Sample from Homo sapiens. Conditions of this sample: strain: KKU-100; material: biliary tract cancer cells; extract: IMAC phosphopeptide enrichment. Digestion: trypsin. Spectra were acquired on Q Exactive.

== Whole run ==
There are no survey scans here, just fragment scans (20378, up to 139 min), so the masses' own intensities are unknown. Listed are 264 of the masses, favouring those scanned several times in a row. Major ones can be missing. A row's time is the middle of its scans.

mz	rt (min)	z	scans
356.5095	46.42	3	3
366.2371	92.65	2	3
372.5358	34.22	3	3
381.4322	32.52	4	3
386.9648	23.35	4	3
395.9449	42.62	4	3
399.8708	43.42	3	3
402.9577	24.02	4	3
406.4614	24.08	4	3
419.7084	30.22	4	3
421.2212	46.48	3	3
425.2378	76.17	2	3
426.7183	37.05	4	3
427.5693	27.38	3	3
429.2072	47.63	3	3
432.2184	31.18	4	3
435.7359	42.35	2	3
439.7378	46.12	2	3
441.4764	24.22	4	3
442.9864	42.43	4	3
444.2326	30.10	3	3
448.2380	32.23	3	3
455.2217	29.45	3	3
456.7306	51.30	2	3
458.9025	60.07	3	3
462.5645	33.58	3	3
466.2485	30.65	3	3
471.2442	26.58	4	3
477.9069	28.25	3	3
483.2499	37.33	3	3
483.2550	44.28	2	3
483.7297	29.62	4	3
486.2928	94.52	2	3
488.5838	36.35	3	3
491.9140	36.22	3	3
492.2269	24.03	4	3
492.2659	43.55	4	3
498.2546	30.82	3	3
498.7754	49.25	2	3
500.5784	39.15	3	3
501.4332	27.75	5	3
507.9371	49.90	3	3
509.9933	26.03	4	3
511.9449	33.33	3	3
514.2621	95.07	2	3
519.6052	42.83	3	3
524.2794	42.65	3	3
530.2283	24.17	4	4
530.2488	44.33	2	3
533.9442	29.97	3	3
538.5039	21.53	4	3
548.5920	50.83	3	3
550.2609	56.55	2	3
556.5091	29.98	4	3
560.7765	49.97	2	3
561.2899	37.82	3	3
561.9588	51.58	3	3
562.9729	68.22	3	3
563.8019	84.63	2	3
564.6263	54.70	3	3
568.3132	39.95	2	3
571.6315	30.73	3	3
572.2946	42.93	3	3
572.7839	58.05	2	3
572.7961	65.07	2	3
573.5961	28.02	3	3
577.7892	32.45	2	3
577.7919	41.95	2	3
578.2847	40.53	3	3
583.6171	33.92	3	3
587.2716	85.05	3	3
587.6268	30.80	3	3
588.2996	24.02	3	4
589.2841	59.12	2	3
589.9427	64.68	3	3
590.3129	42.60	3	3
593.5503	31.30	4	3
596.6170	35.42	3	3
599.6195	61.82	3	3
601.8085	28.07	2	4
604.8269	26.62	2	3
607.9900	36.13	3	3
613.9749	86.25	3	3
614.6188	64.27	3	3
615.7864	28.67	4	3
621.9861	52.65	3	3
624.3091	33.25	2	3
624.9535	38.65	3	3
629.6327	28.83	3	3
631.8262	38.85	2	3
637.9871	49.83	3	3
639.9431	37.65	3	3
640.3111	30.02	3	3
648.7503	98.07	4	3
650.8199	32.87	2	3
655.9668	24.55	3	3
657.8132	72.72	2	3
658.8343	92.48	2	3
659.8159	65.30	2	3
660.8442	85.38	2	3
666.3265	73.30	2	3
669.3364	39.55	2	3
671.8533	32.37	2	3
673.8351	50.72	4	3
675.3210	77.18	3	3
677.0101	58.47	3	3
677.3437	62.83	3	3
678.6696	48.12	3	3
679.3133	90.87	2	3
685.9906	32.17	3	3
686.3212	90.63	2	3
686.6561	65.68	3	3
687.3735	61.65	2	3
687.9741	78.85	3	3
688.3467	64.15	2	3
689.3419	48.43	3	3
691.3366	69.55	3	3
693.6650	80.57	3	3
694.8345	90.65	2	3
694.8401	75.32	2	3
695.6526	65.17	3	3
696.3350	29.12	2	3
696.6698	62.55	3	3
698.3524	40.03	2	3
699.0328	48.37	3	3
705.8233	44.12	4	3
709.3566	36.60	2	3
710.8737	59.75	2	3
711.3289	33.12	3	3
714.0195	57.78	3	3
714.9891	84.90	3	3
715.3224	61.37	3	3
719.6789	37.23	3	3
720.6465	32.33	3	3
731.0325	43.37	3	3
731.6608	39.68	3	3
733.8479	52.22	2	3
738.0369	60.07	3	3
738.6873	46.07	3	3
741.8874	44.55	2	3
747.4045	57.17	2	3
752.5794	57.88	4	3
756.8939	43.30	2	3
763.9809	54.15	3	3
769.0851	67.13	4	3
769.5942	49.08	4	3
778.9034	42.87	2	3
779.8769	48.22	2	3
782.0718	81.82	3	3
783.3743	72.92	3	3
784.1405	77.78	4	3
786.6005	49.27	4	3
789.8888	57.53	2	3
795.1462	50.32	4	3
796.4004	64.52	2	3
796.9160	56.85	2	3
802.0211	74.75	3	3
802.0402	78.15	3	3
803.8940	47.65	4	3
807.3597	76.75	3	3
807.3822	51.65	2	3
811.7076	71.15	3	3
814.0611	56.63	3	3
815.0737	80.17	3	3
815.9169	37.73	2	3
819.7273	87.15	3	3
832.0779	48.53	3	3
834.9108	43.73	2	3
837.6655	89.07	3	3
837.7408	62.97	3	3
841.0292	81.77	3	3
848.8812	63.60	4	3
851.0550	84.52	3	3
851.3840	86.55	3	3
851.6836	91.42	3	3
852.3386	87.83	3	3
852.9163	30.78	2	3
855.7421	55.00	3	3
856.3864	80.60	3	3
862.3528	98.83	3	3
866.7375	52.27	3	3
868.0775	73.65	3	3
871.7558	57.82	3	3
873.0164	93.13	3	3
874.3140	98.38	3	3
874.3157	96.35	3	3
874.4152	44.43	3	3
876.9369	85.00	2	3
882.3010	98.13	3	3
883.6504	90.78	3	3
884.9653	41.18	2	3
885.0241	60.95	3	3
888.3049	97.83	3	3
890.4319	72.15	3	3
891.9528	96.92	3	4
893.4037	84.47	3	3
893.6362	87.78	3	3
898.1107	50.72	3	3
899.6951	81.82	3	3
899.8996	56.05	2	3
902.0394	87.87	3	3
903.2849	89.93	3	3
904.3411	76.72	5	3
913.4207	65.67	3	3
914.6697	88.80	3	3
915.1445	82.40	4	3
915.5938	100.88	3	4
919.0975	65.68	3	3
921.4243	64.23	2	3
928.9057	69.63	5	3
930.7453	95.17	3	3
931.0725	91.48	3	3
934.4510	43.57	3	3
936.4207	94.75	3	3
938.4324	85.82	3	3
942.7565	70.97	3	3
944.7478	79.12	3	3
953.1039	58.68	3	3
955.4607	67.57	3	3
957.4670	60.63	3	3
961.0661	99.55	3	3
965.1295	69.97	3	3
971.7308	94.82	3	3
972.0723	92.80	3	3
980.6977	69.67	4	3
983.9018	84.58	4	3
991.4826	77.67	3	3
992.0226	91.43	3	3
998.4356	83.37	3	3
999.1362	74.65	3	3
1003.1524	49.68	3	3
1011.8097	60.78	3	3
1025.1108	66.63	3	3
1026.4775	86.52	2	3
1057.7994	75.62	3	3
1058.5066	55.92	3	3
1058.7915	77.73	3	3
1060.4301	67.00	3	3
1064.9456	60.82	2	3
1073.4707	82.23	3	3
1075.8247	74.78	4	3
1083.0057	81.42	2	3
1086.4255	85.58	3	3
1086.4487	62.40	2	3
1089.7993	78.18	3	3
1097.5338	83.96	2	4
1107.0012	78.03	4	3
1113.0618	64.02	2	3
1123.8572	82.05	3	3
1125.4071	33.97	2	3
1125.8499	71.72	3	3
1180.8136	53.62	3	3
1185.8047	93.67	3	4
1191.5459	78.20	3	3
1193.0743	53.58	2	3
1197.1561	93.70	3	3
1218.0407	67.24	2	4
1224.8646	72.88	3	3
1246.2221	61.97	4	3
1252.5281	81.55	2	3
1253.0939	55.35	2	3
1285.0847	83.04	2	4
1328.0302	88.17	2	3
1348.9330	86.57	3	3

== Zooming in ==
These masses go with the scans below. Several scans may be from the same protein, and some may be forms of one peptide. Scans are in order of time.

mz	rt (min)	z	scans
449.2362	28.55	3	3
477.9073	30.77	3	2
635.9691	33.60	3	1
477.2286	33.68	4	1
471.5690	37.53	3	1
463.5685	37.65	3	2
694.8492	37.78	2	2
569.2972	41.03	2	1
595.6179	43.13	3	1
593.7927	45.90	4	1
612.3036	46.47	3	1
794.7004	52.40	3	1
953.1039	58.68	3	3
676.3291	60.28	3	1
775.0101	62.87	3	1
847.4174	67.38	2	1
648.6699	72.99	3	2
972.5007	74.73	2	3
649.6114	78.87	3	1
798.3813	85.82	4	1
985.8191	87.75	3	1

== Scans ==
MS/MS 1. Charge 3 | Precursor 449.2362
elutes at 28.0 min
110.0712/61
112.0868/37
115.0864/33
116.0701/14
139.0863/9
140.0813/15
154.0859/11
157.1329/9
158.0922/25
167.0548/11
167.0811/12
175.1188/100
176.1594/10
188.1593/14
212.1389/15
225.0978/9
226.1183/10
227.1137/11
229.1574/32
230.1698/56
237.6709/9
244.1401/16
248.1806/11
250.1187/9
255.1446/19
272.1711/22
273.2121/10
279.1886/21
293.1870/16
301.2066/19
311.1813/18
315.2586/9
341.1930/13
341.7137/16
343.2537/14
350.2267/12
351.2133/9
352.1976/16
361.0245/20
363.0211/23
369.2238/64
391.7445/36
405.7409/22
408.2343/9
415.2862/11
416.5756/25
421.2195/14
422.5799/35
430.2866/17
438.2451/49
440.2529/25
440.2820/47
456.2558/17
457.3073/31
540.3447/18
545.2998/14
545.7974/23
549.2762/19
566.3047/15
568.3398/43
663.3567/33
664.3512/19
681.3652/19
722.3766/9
Interpretation: [TMT6plex]-ARQPQS[Phospho]PPR (0.99)
Protein: Pericentrin (PCNT, O95613)
Fragment assignments:
- 175.12: y1
- 272.17: y2
- 369.22: y3
- 301.21: b1
- 457.31: b2
- 229.16: b2^2
- 293.19: b3^2
- 341.71: b4^2
- 405.74: b5^2
- 158.09: y1-NH3
- 255.14: y2-NH3
- 351.21: y3-H2O
- 352.20: y3-NH3
- 438.25: y4-H3PO4
- 566.30: y5-H3PO4
- 663.36: y6-H3PO4
- 440.28: b2-NH3
- 568.34: b3-NH3
- 440.25: b6-H3PO4^2
- 273.21: a1
- 416.58: parent-H3PO4^3
- 226.12: int(QP)
- 112.09: immonium R-NH3
- 230.17: cleaved tag

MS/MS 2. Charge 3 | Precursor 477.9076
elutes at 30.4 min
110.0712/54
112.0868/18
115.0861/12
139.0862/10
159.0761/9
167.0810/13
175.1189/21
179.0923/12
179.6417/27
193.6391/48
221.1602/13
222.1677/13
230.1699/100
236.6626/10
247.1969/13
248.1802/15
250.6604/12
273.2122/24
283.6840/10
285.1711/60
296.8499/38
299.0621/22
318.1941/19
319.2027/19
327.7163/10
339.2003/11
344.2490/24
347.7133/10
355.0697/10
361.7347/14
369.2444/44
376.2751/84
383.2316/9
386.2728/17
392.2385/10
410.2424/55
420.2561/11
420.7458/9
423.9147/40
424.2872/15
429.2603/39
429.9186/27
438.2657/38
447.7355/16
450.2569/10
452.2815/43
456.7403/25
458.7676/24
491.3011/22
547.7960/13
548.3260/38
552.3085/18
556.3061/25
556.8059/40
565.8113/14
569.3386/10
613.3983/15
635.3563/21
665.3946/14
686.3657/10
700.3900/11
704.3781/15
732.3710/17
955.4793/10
Interpretation: [TMT6plex]-RM[Oxidation]PS[Phospho]SGDK[TMT6plex] (0.90); alternatively [TMT6plex]-RM[Oxidation]PSS[Phospho]GDK[TMT6plex] (0.10)
Localization is not certain.
Protein: Macrophage immunometabolism regulator (MACIR, Q96GV9)
Fragment assignments (first sequence):
- 376.28: y1
- 491.30: y2
- 548.33: y3
- 635.36: y4
- 386.27: b1
- 193.64: b1^2
- 704.38: y5-H3PO4
- 112.09: immonium R-NH3
- 230.17: cleaved tag

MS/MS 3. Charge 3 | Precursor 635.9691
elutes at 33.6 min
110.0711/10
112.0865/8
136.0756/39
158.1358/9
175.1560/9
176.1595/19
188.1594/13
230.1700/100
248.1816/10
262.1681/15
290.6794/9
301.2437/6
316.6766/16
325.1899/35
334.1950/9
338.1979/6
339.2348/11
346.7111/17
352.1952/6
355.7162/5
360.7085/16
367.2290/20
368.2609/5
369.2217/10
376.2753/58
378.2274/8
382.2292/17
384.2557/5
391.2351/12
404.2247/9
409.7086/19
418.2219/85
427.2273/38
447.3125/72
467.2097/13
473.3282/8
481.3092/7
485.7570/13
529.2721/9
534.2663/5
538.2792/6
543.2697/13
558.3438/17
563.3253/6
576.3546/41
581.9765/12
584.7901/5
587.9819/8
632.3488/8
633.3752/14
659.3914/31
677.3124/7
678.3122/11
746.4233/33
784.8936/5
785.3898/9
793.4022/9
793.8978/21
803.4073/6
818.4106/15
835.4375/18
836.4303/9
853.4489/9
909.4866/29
Interpretation: [TMT6plex]-HRGS[Phospho]ADYSM[Oxidation]EAK[TMT6plex] (0.98)
Protein: Transducin-like enhancer protein 3 (TLE3, Q04726)
Fragment assignments:
- 376.28: y1
- 447.31: y2
- 576.35: y3
- 367.23: b1
- 262.17: b2^2
- 290.68: b3^2
- 467.21: b6^2
- 558.34: y3-H2O
- 659.39: y4-CH4SO
- 746.42: y5-CH4SO
- 793.40: y5-NH3
- 909.49: y6-CH4SO
- 563.33: b3-NH3
- 325.19: b4-H3PO4^2
- 360.71: b5-H3PO4^2
- 835.44: b6-H3PO4
- 418.22: b6-H3PO4^2
- 543.27: b8-H3PO4^2
- 339.23: a1
- 110.07: immonium H
- 112.09: immonium R-NH3
- 136.08: immonium Y
- 230.17: cleaved tag

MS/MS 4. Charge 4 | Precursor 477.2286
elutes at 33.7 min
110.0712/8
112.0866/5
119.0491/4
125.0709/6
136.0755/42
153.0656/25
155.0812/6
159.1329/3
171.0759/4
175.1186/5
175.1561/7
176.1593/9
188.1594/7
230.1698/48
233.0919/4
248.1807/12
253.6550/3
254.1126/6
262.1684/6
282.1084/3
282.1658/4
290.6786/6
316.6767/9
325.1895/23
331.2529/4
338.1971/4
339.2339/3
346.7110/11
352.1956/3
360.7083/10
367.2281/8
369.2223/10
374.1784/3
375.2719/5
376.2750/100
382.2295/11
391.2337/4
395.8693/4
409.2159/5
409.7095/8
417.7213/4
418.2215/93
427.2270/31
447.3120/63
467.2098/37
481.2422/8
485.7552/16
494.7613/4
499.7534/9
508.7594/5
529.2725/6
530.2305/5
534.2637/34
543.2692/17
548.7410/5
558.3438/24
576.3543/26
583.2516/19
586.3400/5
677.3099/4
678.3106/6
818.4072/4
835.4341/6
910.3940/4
The same neutral mass as scan 3, in a different charge state and at about the same time. The peaks in common include scan 3's b1, b2^2, b3^2, b6^2, y1, y2 and y3.
Interpretation: [TMT6plex]-HRGS[Phospho]ADYSM[Oxidation]EAK[TMT6plex] (0.99)
Protein: Transducin-like enhancer protein 3 (TLE3, Q04726)
Fragment assignments:
- 376.28: y1
- 447.31: y2
- 576.35: y3
- 367.23: b1
- 262.17: b2^2
- 290.68: b3^2
- 374.18: b4^2
- 467.21: b6^2
- 548.74: b7^2
- 558.34: y3-H2O
- 253.66: b2-NH3^2
- 282.17: b3-NH3^2
- 325.19: b4-H3PO4^2
- 360.71: b5-H3PO4^2
- 835.43: b6-H3PO4
- 418.22: b6-H3PO4^2
- 499.75: b7-H3PO4^2
- 543.27: b8-H3PO4^2
- 583.25: b8-H2O^2
- 339.23: a1
- 110.07: immonium H
- 112.09: immonium R-NH3
- 136.08: immonium Y
- 230.17: cleaved tag

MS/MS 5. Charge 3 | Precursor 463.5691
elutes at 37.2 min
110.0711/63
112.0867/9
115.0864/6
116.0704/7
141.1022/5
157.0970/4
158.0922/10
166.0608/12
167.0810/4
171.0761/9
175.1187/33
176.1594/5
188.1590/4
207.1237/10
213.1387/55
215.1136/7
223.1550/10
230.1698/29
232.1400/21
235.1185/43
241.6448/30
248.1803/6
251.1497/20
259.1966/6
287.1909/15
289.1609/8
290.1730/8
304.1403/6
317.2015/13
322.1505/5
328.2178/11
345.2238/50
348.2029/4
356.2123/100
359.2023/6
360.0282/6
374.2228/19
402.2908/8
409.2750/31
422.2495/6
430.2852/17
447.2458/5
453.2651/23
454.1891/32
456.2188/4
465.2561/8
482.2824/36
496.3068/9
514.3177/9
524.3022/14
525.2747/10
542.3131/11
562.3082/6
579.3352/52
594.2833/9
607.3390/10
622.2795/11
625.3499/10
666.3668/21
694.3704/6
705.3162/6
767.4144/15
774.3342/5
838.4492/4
Interpretation: [TMT6plex]-GS[Phospho]PATSPHLGR (0.99)
Protein: Ras and Rab interactor 1 (RIN1, Q13671)
Fragment assignments:
- 175.12: y1
- 232.14: y2
- 345.22: y3
- 482.28: y4
- 241.64: y4^2
- 579.34: y5
- 290.17: y5^2
- 666.37: y6
- 767.41: y7
- 838.45: y8
- 287.19: b1
- 454.19: b2
- 622.28: b4
- 158.09: y1-NH3
- 215.11: y2-NH3
- 465.26: y4-NH3
- 562.31: y5-NH3
- 356.21: b2-H3PO4
- 453.27: b3-H3PO4
- 524.30: b4-H3PO4
- 625.35: b5-H3PO4
- 705.32: b5-H2O
- 259.20: a1
- 594.28: a4
- 207.12: int(PH-CO)
- 223.16: int(HL-CO)
- 235.12: int(PH)
- 251.15: int(HL)
- 304.14: int(SPH-H2O)
- 322.15: int(SPH)
- 348.20: int(PHL)
- 110.07: immonium H
- 112.09: immonium R-NH3
- 230.17: cleaved tag

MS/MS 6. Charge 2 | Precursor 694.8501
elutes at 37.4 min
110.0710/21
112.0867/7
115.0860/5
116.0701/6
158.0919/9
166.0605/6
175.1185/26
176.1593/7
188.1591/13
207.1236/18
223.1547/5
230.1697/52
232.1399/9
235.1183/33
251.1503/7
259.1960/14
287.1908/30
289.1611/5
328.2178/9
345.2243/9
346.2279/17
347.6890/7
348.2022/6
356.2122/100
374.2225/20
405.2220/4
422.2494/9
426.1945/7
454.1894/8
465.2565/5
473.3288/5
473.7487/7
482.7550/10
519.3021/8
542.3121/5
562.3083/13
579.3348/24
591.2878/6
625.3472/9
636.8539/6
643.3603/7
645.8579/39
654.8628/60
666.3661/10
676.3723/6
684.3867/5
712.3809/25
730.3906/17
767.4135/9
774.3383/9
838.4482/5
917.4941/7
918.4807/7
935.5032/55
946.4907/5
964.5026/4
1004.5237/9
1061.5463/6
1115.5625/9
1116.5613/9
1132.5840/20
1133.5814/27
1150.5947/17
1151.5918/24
The same neutral mass as scan 5, in a different charge state and at about the same time. The peaks in common include scan 5's b2, y1, y2, y3, y5, y6, y7 and y8.
Interpretation: [TMT6plex]-GS[Phospho]PATSPHLGR (0.99)
Protein: Ras and Rab interactor 1 (RIN1, Q13671)
Fragment assignments:
- 175.12: y1
- 232.14: y2
- 345.22: y3
- 579.33: y5
- 666.37: y6
- 767.41: y7
- 838.45: y8
- 935.50: y9
- 287.19: b1
- 454.19: b2
- 158.09: y1-NH3
- 465.26: y4-NH3
- 562.31: y5-NH3
- 917.49: y9-H2O
- 918.48: y9-NH3
- 1004.52: y10-H3PO4
- 356.21: b2-H3PO4
- 625.35: b5-H3PO4
- 712.38: b6-H3PO4
- 946.49: b8-H3PO4
- 473.75: b8-H3PO4^2
- 259.20: a1
- 426.19: a2
- 645.86: parent-H3PO4^2
- 207.12: int(PH-CO)
- 223.15: int(HL-CO)
- 235.12: int(PH)
- 251.15: int(HL)
- 348.20: int(PHL)
- 405.22: int(PHLG)
- 591.29: int(PATSPH)
- 110.07: immonium H
- 112.09: immonium R-NH3
- 230.17: cleaved tag

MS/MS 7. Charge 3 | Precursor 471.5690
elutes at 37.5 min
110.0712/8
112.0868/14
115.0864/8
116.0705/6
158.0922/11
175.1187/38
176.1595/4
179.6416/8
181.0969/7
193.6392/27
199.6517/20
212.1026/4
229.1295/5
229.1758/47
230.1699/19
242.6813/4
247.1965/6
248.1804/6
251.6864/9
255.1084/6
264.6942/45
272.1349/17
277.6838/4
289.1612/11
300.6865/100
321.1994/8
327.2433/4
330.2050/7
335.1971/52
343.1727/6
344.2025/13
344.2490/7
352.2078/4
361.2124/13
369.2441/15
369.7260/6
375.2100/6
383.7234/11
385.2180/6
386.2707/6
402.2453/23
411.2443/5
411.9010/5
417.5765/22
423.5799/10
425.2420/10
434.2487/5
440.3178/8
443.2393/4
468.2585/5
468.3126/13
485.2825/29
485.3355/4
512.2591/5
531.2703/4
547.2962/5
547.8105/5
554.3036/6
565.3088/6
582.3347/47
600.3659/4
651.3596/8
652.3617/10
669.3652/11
Interpretation: [TMT6plex]-RVDS[Phospho]PM[Oxidation]LNR (0.99)
Protein: Serine/threonine-protein kinase BRSK2 (BRSK2, Q8IWQ3)
Fragment assignments:
- 175.12: y1
- 289.16: y2
- 402.25: y3
- 386.27: b1
- 193.64: b1^2
- 485.34: b2
- 600.37: b3
- 300.69: b3^2
- 158.09: y1-NH3
- 272.13: y2-NH3
- 385.22: y3-NH3
- 485.28: y4-CH4SO
- 531.27: y4-H2O
- 582.33: y5-CH4SO
- 468.31: b2-NH3
- 335.20: b4-H3PO4^2
- 383.72: b5-H3PO4^2
- 112.09: immonium R-NH3
- 230.17: cleaved tag

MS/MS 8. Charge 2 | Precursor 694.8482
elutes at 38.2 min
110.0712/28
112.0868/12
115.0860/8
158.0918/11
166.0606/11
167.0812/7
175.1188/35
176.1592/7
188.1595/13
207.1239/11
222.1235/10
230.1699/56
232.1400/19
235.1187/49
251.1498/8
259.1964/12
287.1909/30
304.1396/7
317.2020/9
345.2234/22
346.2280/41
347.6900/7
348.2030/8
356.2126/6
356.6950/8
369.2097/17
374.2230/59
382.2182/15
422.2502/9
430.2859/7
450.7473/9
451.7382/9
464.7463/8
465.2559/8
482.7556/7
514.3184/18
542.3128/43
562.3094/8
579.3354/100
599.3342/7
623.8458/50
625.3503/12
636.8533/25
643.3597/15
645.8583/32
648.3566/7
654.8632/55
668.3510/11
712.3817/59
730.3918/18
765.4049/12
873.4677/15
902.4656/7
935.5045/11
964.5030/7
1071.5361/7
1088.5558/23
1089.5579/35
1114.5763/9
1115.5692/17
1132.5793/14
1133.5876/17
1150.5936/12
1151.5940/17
The same neutral mass as scan 5, in a different charge state. A modification may sit on another residue here, which would move the fragments between the two sites. Recurring here: scan 5's b1, y1, y2, y3 and y5.
Interpretation: [TMT6plex]-GSPATS[Phospho]PHLGR (0.99)
Protein: Ras and Rab interactor 1 (RIN1, Q13671)
Fragment assignments:
- 175.12: y1
- 232.14: y2
- 345.22: y3
- 579.34: y5
- 287.19: b1
- 374.22: b2
- 542.31: b4
- 643.36: b5
- 158.09: y1-NH3
- 465.26: y4-NH3
- 562.31: y5-NH3
- 648.36: y6-H3PO4
- 356.21: b2-H2O
- 625.35: b5-H2O
- 712.38: b6-H3PO4
- 259.20: a1
- 346.23: a2
- 514.32: a4
- 645.86: parent-H3PO4^2
- 207.12: int(PH-CO)
- 235.12: int(PH)
- 251.15: int(HL)
- 348.20: int(PHL)
- 110.07: immonium H
- 112.09: immonium R-NH3
- 230.17: cleaved tag

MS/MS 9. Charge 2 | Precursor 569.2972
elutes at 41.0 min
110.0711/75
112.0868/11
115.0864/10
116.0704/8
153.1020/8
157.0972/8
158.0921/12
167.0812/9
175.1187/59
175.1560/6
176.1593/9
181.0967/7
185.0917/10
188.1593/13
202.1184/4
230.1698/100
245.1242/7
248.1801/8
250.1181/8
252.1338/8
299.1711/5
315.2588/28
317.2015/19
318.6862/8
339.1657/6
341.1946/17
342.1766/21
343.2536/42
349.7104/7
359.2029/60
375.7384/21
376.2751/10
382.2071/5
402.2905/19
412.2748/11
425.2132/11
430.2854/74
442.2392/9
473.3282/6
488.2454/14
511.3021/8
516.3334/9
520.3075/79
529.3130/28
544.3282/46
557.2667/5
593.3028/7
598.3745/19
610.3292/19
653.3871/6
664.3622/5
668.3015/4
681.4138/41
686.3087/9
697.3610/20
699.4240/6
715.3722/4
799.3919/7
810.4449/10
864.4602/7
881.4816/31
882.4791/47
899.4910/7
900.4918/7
Interpretation: [TMT6plex]-LSPAT[Phospho]PSR (0.99)
Protein: ATPase MORC2 (MORC2, Q9Y6X9)
Fragment assignments:
- 175.12: y1
- 359.20: y3
- 343.25: b1
- 430.29: b2
- 598.37: b4
- 158.09: y1-NH3
- 245.12: y2-NH3
- 341.19: y3-H2O
- 342.18: y3-NH3
- 442.24: y4-H3PO4
- 610.33: y6-H3PO4
- 697.36: y7-H3PO4
- 412.27: b2-H2O
- 681.41: b5-H3PO4
- 315.26: a1
- 402.29: a2
- 520.31: parent-H3PO4^2
- 157.10: int(SP-CO)
- 167.08: int(SP-H2O)
- 185.09: int(SP)
- 112.09: immonium R-NH3
- 230.17: cleaved tag

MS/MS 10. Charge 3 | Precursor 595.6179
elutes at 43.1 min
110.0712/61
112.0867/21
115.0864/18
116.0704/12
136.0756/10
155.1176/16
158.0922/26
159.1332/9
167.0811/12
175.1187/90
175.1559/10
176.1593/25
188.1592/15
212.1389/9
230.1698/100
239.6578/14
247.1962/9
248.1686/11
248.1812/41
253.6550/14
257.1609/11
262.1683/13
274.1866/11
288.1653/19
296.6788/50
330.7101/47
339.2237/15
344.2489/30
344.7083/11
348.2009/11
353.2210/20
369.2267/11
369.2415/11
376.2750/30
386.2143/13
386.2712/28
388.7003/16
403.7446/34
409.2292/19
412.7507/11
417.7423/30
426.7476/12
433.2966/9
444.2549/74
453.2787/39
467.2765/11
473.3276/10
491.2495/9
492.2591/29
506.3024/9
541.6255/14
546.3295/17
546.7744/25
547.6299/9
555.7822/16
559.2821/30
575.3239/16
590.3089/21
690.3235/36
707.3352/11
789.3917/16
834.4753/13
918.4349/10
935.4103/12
Interpretation: [TMT6plex]-RHS[Phospho]LEVM[Oxidation]NSMVR isolated at M+1 (0.50)
Protein: Tyrosine-protein phosphatase non-receptor type 14 (PTPN14, Q15678), if the peptide is right
Fragment assignments:
- 175.12: y1
- 274.19: y2
- 492.26: y4
- 386.27: b1
- 262.17: b2^2
- 690.32: b3
- 158.09: y1-NH3
- 257.16: y2-NH3
- 506.30: b2-NH3
- 253.66: b2-NH3^2
- 296.68: b3-H3PO4^2
- 353.22: b4-H3PO4^2
- 834.48: b5-H3PO4
- 417.74: b5-H3PO4^2
- 467.28: b6-H3PO4^2
- 110.07: immonium H
- 112.09: immonium R-NH3
- 230.17: cleaved tag

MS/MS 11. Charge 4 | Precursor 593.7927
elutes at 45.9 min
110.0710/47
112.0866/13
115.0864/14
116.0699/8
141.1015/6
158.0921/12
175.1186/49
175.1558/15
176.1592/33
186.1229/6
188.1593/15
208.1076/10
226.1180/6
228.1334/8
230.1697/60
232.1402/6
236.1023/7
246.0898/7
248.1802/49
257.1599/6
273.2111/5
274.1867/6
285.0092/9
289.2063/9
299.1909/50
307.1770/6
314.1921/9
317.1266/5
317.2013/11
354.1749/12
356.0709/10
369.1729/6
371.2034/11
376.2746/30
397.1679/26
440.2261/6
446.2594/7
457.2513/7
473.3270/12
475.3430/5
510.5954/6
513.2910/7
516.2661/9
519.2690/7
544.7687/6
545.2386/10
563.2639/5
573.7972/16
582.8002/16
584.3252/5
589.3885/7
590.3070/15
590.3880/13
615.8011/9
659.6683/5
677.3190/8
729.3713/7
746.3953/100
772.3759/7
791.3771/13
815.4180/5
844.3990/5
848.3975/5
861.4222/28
Interpretation: [TMT6plex]-S[Phospho]PGREPGRDHLN[Deamidated]GVAMNVR (0.90)
Protein: Cadherin EGF LAG seven-pass G-type receptor 1 (CELSR1, Q9NYQ6)
Fragment assignments:
- 175.12: y1
- 274.19: y2
- 519.27: y4
- 590.31: y5
- 746.40: y7
- 861.42: y8
- 397.17: b1
- 354.17: b4^2
- 158.09: y1-NH3
- 257.16: y2-NH3
- 371.20: y3-NH3
- 729.37: y7-NH3
- 844.40: y8-NH3
- 369.17: a1
- 228.13: int(GVA)
- 317.13: int(AMN)
- 440.23: int(PGRE)
- 563.26: int(PGRDH)
- 110.07: immonium H
- 112.09: immonium R-NH3
- 230.17: cleaved tag

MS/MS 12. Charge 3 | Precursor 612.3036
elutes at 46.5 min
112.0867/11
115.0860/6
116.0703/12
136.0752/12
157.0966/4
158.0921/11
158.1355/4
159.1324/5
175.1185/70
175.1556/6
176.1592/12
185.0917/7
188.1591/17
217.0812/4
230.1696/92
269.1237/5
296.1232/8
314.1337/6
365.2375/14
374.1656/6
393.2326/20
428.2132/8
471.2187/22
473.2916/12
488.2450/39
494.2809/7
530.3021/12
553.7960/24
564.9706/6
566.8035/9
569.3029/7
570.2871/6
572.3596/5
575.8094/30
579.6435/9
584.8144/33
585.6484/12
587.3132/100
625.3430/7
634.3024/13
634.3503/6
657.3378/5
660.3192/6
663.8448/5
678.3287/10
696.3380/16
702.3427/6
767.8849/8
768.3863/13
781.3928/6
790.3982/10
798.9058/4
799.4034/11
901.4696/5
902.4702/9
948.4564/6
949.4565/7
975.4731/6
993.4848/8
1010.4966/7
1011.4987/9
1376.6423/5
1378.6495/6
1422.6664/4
Interpretation: [TMT6plex]-YTS[Phospho]DK[TMT6plex]DVPSER (0.95)
Protein: Pre-mRNA-splicing factor CWC22 homolog (CWC22, Q9HCG8)
Fragment assignments:
- 175.12: y1
- 488.25: y4
- 587.31: y5
- 702.34: y6
- 530.30: y7^2
- 393.23: b1
- 494.28: b2
- 158.09: y1-NH3
- 374.17: y3-NH3
- 471.22: y4-NH3
- 569.30: y5-H2O
- 570.29: y5-NH3
- 678.33: b4-H3PO4
- 575.81: b6-H3PO4^2
- 625.34: b7-H3PO4^2
- 365.24: a1
- 579.64: parent-H3PO4^3
- 157.10: int(PS-CO)
- 185.09: int(PS)
- 217.08: int(SE)
- 296.12: int(PSE-H2O)
- 314.13: int(PSE)
- 473.29: int(DK[TMT6plex])
- 572.36: int(K[TMT6plex]DV)
- 112.09: immonium R-NH3
- 136.08: immonium Y
- 230.17: cleaved tag

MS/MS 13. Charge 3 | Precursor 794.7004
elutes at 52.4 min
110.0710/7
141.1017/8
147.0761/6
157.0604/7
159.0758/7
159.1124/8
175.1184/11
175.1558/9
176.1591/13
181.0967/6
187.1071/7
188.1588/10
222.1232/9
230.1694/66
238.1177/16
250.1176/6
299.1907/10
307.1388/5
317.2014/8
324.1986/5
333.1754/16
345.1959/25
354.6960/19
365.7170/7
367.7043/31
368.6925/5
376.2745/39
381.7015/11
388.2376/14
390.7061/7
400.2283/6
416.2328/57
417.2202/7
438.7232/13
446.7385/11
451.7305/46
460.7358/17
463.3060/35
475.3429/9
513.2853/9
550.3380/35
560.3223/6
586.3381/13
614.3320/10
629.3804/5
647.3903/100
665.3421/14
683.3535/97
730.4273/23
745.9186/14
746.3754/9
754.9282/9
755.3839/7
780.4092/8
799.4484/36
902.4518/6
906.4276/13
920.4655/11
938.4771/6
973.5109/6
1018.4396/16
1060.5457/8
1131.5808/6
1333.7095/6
Interpretation: [TMT6plex]-DAPTS[Phospho]PASVASSSST[Phospho]PSSK[TMT6plex] (0.85)
Protein: Transducin-like enhancer protein 3 (TLE3, Q04726)
Fragment assignments:
- 376.27: y1
- 463.31: y2
- 550.34: y3
- 647.39: y4
- 324.20: y4^2
- 345.20: b1
- 416.23: b2
- 513.29: b3
- 614.33: b4
- 629.38: y4-H2O
- 730.43: y5-H3PO4
- 365.72: y5-H3PO4^2
- 683.35: b5-H3PO4
- 780.41: b6-H3PO4
- 938.48: b8-H3PO4
- 1018.44: b8-H2O
- 317.20: a1
- 388.24: a2
- 586.34: a4
- 159.08: int(AS)
- 159.11: int(SV-CO)
- 187.11: int(SV)
- 230.17: cleaved tag

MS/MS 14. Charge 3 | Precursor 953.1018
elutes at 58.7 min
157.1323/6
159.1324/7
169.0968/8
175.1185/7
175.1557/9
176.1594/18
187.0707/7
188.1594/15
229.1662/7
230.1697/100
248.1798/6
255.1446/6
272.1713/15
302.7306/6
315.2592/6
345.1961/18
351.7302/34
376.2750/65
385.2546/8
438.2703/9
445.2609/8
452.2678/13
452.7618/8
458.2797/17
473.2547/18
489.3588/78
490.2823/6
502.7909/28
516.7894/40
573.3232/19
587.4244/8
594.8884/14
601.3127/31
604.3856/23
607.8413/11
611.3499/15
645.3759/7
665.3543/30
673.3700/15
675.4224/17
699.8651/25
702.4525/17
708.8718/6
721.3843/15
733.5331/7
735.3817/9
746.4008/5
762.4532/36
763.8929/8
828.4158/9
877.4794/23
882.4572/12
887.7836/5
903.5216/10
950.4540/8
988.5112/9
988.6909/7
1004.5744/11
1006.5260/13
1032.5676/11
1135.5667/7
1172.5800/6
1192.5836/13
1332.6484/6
Interpretation: [TMT6plex]-K[TMT6plex]DSNELS[Phospho]DS[Phospho]AGEEDSADLK[TMT6plex] (0.99)
Protein: ATPase MORC2 (MORC2, Q9Y6X9)
Fragment assignments:
- 376.28: y1
- 489.36: y2
- 604.39: y3
- 675.42: y4
- 762.45: y5
- 877.48: y6
- 1006.53: y7
- 1135.57: y8
- 1192.58: y9
- 587.42: b1
- 702.45: b2
- 351.73: b2^2
- 903.52: b4
- 452.27: b4^2
- 1032.57: b5
- 516.79: b5^2
- 988.51: y7-H2O
- 1332.65: y11-H3PO4
- 607.84: b7-H3PO4^2
- 665.35: b8-H3PO4^2
- 1004.57: a5
- 187.07: int(GE)
- 230.17: cleaved tag

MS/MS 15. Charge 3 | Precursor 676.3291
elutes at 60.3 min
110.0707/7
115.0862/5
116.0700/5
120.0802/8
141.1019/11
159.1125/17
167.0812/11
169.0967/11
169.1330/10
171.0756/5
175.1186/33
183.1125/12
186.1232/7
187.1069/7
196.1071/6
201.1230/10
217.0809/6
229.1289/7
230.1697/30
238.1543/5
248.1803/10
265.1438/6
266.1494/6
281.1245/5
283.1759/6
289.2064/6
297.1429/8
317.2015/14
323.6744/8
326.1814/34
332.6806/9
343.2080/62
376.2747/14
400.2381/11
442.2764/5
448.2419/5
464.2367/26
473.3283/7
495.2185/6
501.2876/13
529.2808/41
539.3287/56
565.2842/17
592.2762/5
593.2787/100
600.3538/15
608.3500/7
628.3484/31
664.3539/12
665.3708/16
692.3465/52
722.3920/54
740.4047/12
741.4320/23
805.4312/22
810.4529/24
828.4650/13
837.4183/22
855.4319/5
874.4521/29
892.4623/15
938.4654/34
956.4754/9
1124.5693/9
Interpretation: [TMT6plex]-SM[Oxidation]EVLSVTDGGS[Phospho]PVPAR (0.98)
Protein: Serine/threonine-protein kinase BRSK2 (BRSK2, Q8IWQ3)
Fragment assignments:
- 175.12: y1
- 343.21: y3
- 442.28: y4
- 539.33: y5
- 317.20: b1
- 464.24: b2
- 593.28: b3
- 692.35: b4
- 805.43: b5
- 892.46: b6
- 229.13: y2-NH3
- 326.18: y3-NH3
- 608.35: y6-H3PO4
- 665.37: y7-H3PO4
- 722.39: y8-H3PO4
- 837.42: y9-H3PO4
- 938.47: y10-H3PO4
- 1124.57: y12-H3PO4
- 400.24: b2-CH4SO
- 529.28: b3-CH4SO
- 628.35: b4-CH4SO
- 741.43: b5-CH4SO
- 828.47: b6-CH4SO
- 874.45: b6-H2O
- 289.21: a1
- 565.28: a3
- 664.35: a4
- 141.10: int(PA-CO)
- 159.11: int(SV-CO)
- 169.10: int(PA)
- 183.11: int(LS-H2O)
- 187.11: int(SV)
- 201.12: int(LS)
- 217.08: int(TD)
- 230.17: cleaved tag

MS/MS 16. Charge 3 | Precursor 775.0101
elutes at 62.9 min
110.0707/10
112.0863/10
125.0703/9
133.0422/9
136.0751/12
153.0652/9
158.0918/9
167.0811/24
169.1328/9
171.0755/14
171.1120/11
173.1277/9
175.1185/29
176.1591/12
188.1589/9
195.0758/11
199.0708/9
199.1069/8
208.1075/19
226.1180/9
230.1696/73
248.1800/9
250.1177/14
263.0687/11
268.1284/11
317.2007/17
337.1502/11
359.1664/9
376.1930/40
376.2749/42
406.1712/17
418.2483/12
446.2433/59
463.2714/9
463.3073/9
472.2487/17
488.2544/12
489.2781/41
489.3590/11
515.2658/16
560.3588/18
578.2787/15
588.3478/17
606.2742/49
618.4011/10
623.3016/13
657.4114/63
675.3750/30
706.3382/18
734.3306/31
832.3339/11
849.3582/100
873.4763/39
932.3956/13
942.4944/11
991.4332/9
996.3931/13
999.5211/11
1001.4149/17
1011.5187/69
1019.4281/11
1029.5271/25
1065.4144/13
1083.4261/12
Interpretation: [TMT6plex]-SEC[Carbamidomethyl]QDM[Oxidation]SLSS[Phospho]PTSVLGGSR (0.95)
Protein: Pericentrin (PCNT, O95613)
Fragment assignments:
- 175.12: y1
- 376.19: y4
- 489.28: y5
- 588.35: y6
- 675.38: y7
- 873.48: y9
- 317.20: b1
- 446.24: b2
- 606.27: b3
- 734.33: b4
- 849.36: b5
- 996.39: b6
- 1083.43: b7
- 158.09: y1-NH3
- 359.17: y4-NH3
- 472.25: y5-NH3
- 942.49: y10-H3PO4
- 1029.53: y11-H3PO4
- 515.27: y11-H3PO4^2
- 832.33: b5-NH3
- 932.40: b6-CH4SO
- 1019.43: b7-CH4SO
- 1065.41: b7-H2O
- 418.25: a2
- 578.28: a3
- 706.34: a4
- 171.11: int(LG)
- 199.11: int(PT)
- 263.07: int(DM[Oxidation])
- 112.09: immonium R-NH3
- 133.04: immonium C(cam)
- 230.17: cleaved tag

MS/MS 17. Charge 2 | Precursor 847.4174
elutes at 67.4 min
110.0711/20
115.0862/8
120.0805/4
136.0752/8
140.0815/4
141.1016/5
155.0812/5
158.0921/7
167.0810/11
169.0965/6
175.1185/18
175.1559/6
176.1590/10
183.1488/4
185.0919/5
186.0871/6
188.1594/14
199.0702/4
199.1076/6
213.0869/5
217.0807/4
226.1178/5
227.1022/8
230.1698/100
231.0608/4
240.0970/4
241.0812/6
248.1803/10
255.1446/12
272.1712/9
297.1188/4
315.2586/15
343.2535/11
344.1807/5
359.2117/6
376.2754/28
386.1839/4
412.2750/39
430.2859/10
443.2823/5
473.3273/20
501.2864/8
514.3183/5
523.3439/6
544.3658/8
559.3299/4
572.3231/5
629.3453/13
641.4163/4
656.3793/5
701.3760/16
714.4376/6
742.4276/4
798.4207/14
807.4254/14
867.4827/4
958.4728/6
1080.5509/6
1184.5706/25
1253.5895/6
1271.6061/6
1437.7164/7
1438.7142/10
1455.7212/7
Interpretation: [TMT6plex]-LS[Phospho]PEQEGQLMPR (0.90)
Protein: Integrator complex subunit 1 (INTS1, Q8N201)
Fragment assignments:
- 175.12: y1
- 272.17: y2
- 701.38: y6
- 958.47: y8
- 1184.57: y10
- 343.25: b1
- 158.09: y1-NH3
- 255.14: y2-NH3
- 386.18: y3-NH3
- 1253.59: y11-H3PO4
- 412.28: b2-H3PO4
- 1080.55: b8-H3PO4
- 315.26: a1
- 798.42: parent-H3PO4^2
- 230.17: cleaved tag

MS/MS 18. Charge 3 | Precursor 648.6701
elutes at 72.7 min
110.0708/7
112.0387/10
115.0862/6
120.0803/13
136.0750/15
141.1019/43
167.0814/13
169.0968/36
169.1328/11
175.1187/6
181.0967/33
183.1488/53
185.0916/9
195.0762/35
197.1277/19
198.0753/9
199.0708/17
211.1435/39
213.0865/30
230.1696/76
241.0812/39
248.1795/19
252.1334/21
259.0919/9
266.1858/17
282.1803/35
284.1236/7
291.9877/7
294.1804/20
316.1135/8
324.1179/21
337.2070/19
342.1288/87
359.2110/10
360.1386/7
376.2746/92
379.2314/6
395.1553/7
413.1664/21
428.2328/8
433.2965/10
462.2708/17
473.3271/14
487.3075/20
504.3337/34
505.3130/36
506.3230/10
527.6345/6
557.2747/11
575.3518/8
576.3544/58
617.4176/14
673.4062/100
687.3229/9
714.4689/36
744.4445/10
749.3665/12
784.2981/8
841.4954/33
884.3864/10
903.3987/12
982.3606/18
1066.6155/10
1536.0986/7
Interpretation: [Acetyl]-SETAPLAPT[Phospho]IPAPAEK[TMT6plex] (0.90); alternatively [Acetyl]-SET[Phospho]APLAPTIPAPAEK[TMT6plex] (0.05)
Localization is not certain.
Protein: Histone H1.3 (H1-3, P16402)
Fragment assignments (first sequence):
- 376.27: y1
- 505.31: y2
- 576.35: y3
- 673.41: y4
- 337.21: y4^2
- 744.44: y5
- 841.50: y6
- 259.09: b2
- 360.14: b3
- 487.31: y2-H2O
- 241.08: b2-H2O
- 342.13: b3-H2O
- 413.17: b4-H2O
- 282.18: int(APL)
- 379.23: int(PLAP)
- 230.17: cleaved tag

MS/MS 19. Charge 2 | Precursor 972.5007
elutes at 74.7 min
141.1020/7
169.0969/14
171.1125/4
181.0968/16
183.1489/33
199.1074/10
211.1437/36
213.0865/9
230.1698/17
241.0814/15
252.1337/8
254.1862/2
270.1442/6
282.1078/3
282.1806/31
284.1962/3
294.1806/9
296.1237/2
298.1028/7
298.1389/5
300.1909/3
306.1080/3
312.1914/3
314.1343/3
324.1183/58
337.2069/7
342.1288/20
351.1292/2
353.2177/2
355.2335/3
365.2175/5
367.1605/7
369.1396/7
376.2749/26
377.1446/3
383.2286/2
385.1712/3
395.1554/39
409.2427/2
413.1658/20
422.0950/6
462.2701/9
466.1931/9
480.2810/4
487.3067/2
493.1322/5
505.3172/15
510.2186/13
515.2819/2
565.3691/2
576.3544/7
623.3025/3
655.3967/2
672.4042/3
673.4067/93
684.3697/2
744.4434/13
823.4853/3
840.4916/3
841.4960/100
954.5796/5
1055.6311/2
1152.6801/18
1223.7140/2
Same neutral mass as scan 18, at another charge, but 2 min later. A modification may sit on another residue here, which would move the fragments between the two sites. Shared peaks include scan 18's y1, y2, y3, y4, y5 and y6.
Interpretation: [Acetyl]-S[Phospho]ETAPLAPTIPAPAEK[TMT6plex] (0.90); alternatively [Acetyl]-SET[Phospho]APLAPTIPAPAEK[TMT6plex] (0.05)
Localization is not certain.
Protein: Histone H1.3 (H1-3, P16402)
Fragment assignments (first sequence):
- 376.27: y1
- 505.32: y2
- 576.35: y3
- 673.41: y4
- 744.44: y5
- 841.50: y6
- 954.58: y7
- 1055.63: y8
- 1152.68: y9
- 1223.71: y10
- 487.31: y2-H2O
- 655.40: y4-H2O
- 823.49: y6-H2O
- 241.08: b2-H3PO4
- 342.13: b3-H3PO4
- 422.10: b3-H2O
- 413.17: b4-H3PO4
- 493.13: b4-H2O
- 510.22: b5-H3PO4
- 623.30: b6-H3PO4
- 141.10: int(AP-CO)
- 169.10: int(AP)
- 171.11: int(PT-CO)
- 181.10: int(PT-H2O)
- 183.15: int(PL-CO)
- 199.11: int(PT)
- 211.14: int(PL)
- 252.13: int(TAP-H2O)
- 270.14: int(TAP)
- 282.18: int(APL)
- 294.18: int(PTI-H2O)
- 298.14: int(PAE)
- 312.19: int(PTI)
- 353.22: int(APLA)
- 383.23: int(TAPL)
- 409.24: int(PTIP)
- 480.28: int(PLAPT)
- 230.17: cleaved tag

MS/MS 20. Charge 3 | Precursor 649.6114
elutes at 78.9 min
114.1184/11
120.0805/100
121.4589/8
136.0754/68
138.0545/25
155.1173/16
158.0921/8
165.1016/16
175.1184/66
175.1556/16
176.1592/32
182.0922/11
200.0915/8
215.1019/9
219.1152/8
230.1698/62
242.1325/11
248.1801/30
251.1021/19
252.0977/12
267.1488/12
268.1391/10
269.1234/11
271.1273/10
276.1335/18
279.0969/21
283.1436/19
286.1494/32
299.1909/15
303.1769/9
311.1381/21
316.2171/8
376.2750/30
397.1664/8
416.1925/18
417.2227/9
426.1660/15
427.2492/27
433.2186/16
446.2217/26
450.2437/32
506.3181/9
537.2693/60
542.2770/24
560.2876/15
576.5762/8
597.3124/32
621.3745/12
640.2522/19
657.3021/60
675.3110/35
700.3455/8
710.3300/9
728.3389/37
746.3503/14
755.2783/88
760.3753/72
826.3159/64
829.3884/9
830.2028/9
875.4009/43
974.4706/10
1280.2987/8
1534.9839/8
Interpretation: [TMT6plex]-S[Phospho]QDDAM[Oxidation]VDYFFQR (0.99)
Protein: Pumilio homolog 1 (PUM1, Q14671)
Fragment assignments:
- 175.12: y1
- 303.18: y2
- 450.24: y3
- 597.31: y4
- 760.38: y5
- 875.40: y6
- 974.47: y7
- 397.17: b1
- 640.25: b3
- 755.28: b4
- 826.32: b5
- 158.09: y1-NH3
- 286.15: y2-NH3
- 433.22: y3-NH3
- 427.25: b2-H3PO4
- 542.28: b3-H3PO4
- 657.30: b4-H3PO4
- 728.34: b5-H3PO4
- 215.10: int(VD)
- 251.10: int(DY-CO)
- 276.13: int(FQ)
- 279.10: int(DY)
- 283.14: int(YF-CO)
- 311.14: int(YF)
- 426.17: int(DYF)
- 120.08: immonium F
- 136.08: immonium Y
- 230.17: cleaved tag

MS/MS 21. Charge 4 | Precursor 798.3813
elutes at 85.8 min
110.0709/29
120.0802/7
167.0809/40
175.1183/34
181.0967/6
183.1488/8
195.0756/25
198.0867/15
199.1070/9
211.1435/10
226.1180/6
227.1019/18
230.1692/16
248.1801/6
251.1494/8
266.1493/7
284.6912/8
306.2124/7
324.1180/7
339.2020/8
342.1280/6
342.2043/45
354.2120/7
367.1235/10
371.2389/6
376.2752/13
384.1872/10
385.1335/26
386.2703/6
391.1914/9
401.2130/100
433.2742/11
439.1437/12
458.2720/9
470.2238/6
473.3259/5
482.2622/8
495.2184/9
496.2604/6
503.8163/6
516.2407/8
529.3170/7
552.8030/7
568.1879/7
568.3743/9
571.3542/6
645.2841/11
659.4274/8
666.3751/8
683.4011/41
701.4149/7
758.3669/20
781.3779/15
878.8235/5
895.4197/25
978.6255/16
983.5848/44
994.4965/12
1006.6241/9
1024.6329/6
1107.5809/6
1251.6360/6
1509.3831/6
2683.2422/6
Interpretation: [TMT6plex]-RLS[Phospho]DPLLPS[Phospho]PEDETGSLVHLEDPER (0.75); alternatively [TMT6plex]-RLS[Phospho]DPLLPSPEDET[Phospho]GSLVHLEDPER (0.20)
Localization is not certain.
Protein: Protein phosphatase Slingshot homolog 1 (SSH1, Q8WYL5)
Fragment assignments (first sequence):
- 175.12: y1
- 401.21: y3
- 516.24: y4
- 645.28: y5
- 758.37: y6
- 895.42: y7
- 994.50: y8
- 1107.58: y9
- 1251.64: y11
- 386.27: b1
- 781.38: b4
- 391.19: b4^2
- 496.26: b6^2
- 552.80: b7^2
- 384.19: y3-NH3
- 568.37: b3-H3PO4
- 284.69: b3-H3PO4^2
- 683.40: b4-H3PO4
- 342.20: b4-H3PO4^2
- 1006.62: b7-H3PO4
- 503.82: b7-H3PO4^2
- 183.15: int(PL-CO)
- 199.11: int(PE-CO)
- 211.14: int(PL)
- 227.10: int(PE)
- 251.15: int(HL)
- 324.12: int(PED-H2O)
- 342.13: int(PED)
- 495.22: int(HLED)
- 110.07: immonium H
- 230.17: cleaved tag

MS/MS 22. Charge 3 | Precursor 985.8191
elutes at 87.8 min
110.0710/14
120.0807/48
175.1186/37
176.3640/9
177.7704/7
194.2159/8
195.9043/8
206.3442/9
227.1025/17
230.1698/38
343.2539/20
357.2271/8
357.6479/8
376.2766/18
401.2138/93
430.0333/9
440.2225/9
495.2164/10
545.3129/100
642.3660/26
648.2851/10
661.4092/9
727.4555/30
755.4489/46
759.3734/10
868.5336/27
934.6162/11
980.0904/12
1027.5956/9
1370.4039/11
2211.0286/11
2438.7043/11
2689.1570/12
Interpretation: [TMT6plex]-LSDPLLPS[Phospho]PEDETGSLVHLEDPER isolated at M+1 (0.50); alternatively [TMT6plex]-LSDPLLPSPEDETGS[Phospho]LVHLEDPER isolated at M+1 (0.25); alternatively [TMT6plex]-LSDPLLPSPEDET[Phospho]GSLVHLEDPER isolated at M+1 (0.10)
Localization is not certain.
Protein: Protein phosphatase Slingshot homolog 1 (SSH1, Q8WYL5)
Fragment assignments (first sequence):
- 175.12: y1
- 401.21: y3
- 343.25: b1
- 545.31: b3
- 642.37: b4
- 755.45: b5
- 868.53: b6
- 727.46: a5
- 227.10: int(PE)
- 495.22: int(HLED)
- 110.07: immonium H
- 230.17: cleaved tag

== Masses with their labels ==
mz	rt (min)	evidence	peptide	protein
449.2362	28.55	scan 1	[TMT6plex]-ARQPQS[Phospho]PPR	PCNT
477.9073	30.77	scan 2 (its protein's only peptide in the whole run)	[TMT6plex]-RM[Oxidation]PS[Phospho]SGDK[TMT6plex] (site uncertain)	MACIR (rests on one peptide)
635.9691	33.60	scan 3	[TMT6plex]-HRGS[Phospho]ADYSM[Oxidation]EAK[TMT6plex]	TLE3
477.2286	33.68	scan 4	[TMT6plex]-HRGS[Phospho]ADYSM[Oxidation]EAK[TMT6plex]	TLE3
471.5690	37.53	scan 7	[TMT6plex]-RVDS[Phospho]PM[Oxidation]LNR	BRSK2
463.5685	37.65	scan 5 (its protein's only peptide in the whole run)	[TMT6plex]-GS[Phospho]PATSPHLGR	RIN1 (rests on one peptide)
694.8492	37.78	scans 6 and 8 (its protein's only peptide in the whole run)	[TMT6plex]-GS[Phospho]PATSPHLGR	RIN1 (rests on one peptide)
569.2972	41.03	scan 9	[TMT6plex]-LSPAT[Phospho]PSR	MORC2
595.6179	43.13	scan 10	[TMT6plex]-RHS[Phospho]LEVM[Oxidation]NSMVR isolated at M+1 (uncertain)	PTPN14, if the peptide is right
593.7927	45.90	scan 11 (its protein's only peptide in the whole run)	[TMT6plex]-S[Phospho]PGREPGRDHLN[Deamidated]GVAMNVR	CELSR1 (rests on one peptide)
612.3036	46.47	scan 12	[TMT6plex]-YTS[Phospho]DK[TMT6plex]DVPSER	CWC22
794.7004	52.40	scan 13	[TMT6plex]-DAPTS[Phospho]PASVASSSST[Phospho]PSSK[TMT6plex]	TLE3
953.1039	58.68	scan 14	[TMT6plex]-K[TMT6plex]DSNELS[Phospho]DS[Phospho]AGEEDSADLK[TMT6plex]	MORC2
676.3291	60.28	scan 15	[TMT6plex]-SM[Oxidation]EVLSVTDGGS[Phospho]PVPAR	BRSK2
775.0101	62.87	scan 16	[TMT6plex]-SEC[Carbamidomethyl]QDM[Oxidation]SLSS[Phospho]PTSVLGGSR	PCNT
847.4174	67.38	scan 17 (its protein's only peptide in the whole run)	[TMT6plex]-LS[Phospho]PEQEGQLMPR	INTS1 (rests on one peptide)
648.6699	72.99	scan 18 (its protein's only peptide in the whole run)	[Acetyl]-SETAPLAPT[Phospho]IPAPAEK[TMT6plex] (site uncertain)	H1-3 (rests on one peptide)
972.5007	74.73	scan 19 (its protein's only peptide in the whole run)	[Acetyl]-S[Phospho]ETAPLAPTIPAPAEK[TMT6plex] (site uncertain)	H1-3 (rests on one peptide)
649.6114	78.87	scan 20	[TMT6plex]-S[Phospho]QDDAM[Oxidation]VDYFFQR	PUM1
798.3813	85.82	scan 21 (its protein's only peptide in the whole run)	[TMT6plex]-RLS[Phospho]DPLLPS[Phospho]PEDETGSLVHLEDPER (site uncertain)	SSH1 (rests on one peptide)
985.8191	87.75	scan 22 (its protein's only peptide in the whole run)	[TMT6plex]-LSDPLLPS[Phospho]PEDETGSLVHLEDPER isolated at M+1 (site uncertain)	SSH1 (rests on one peptide)

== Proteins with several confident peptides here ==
- Scans 1 and 16: 2 peptides of Pericentrin (PCNT, O95613). These scans cover residues 2183-2201 and 3237-3245 of its 3336 residues.
- Scans 3, 4 and 13: 2 peptides of Transducin-like enhancer protein 3 (TLE3, Q04726). These scans cover residues 214-225 and 282-300 of its 772 residues.
- Scans 7 and 15: 2 peptides of Serine/threonine-protein kinase BRSK2 (BRSK2, Q8IWQ3). These scans cover residues 364-372 and 382-398 of its 736 residues.
- Scans 9 and 14: 2 peptides of ATPase MORC2 (MORC2, Q9Y6X9). These scans cover residues 729-736 and 771-789 of its 1032 residues.
- Scans 21 and 22: 2 peptides of Protein phosphatase Slingshot homolog 1 (SSH1, Q8WYL5). These scans cover residues 513-537 of its 1049 residues.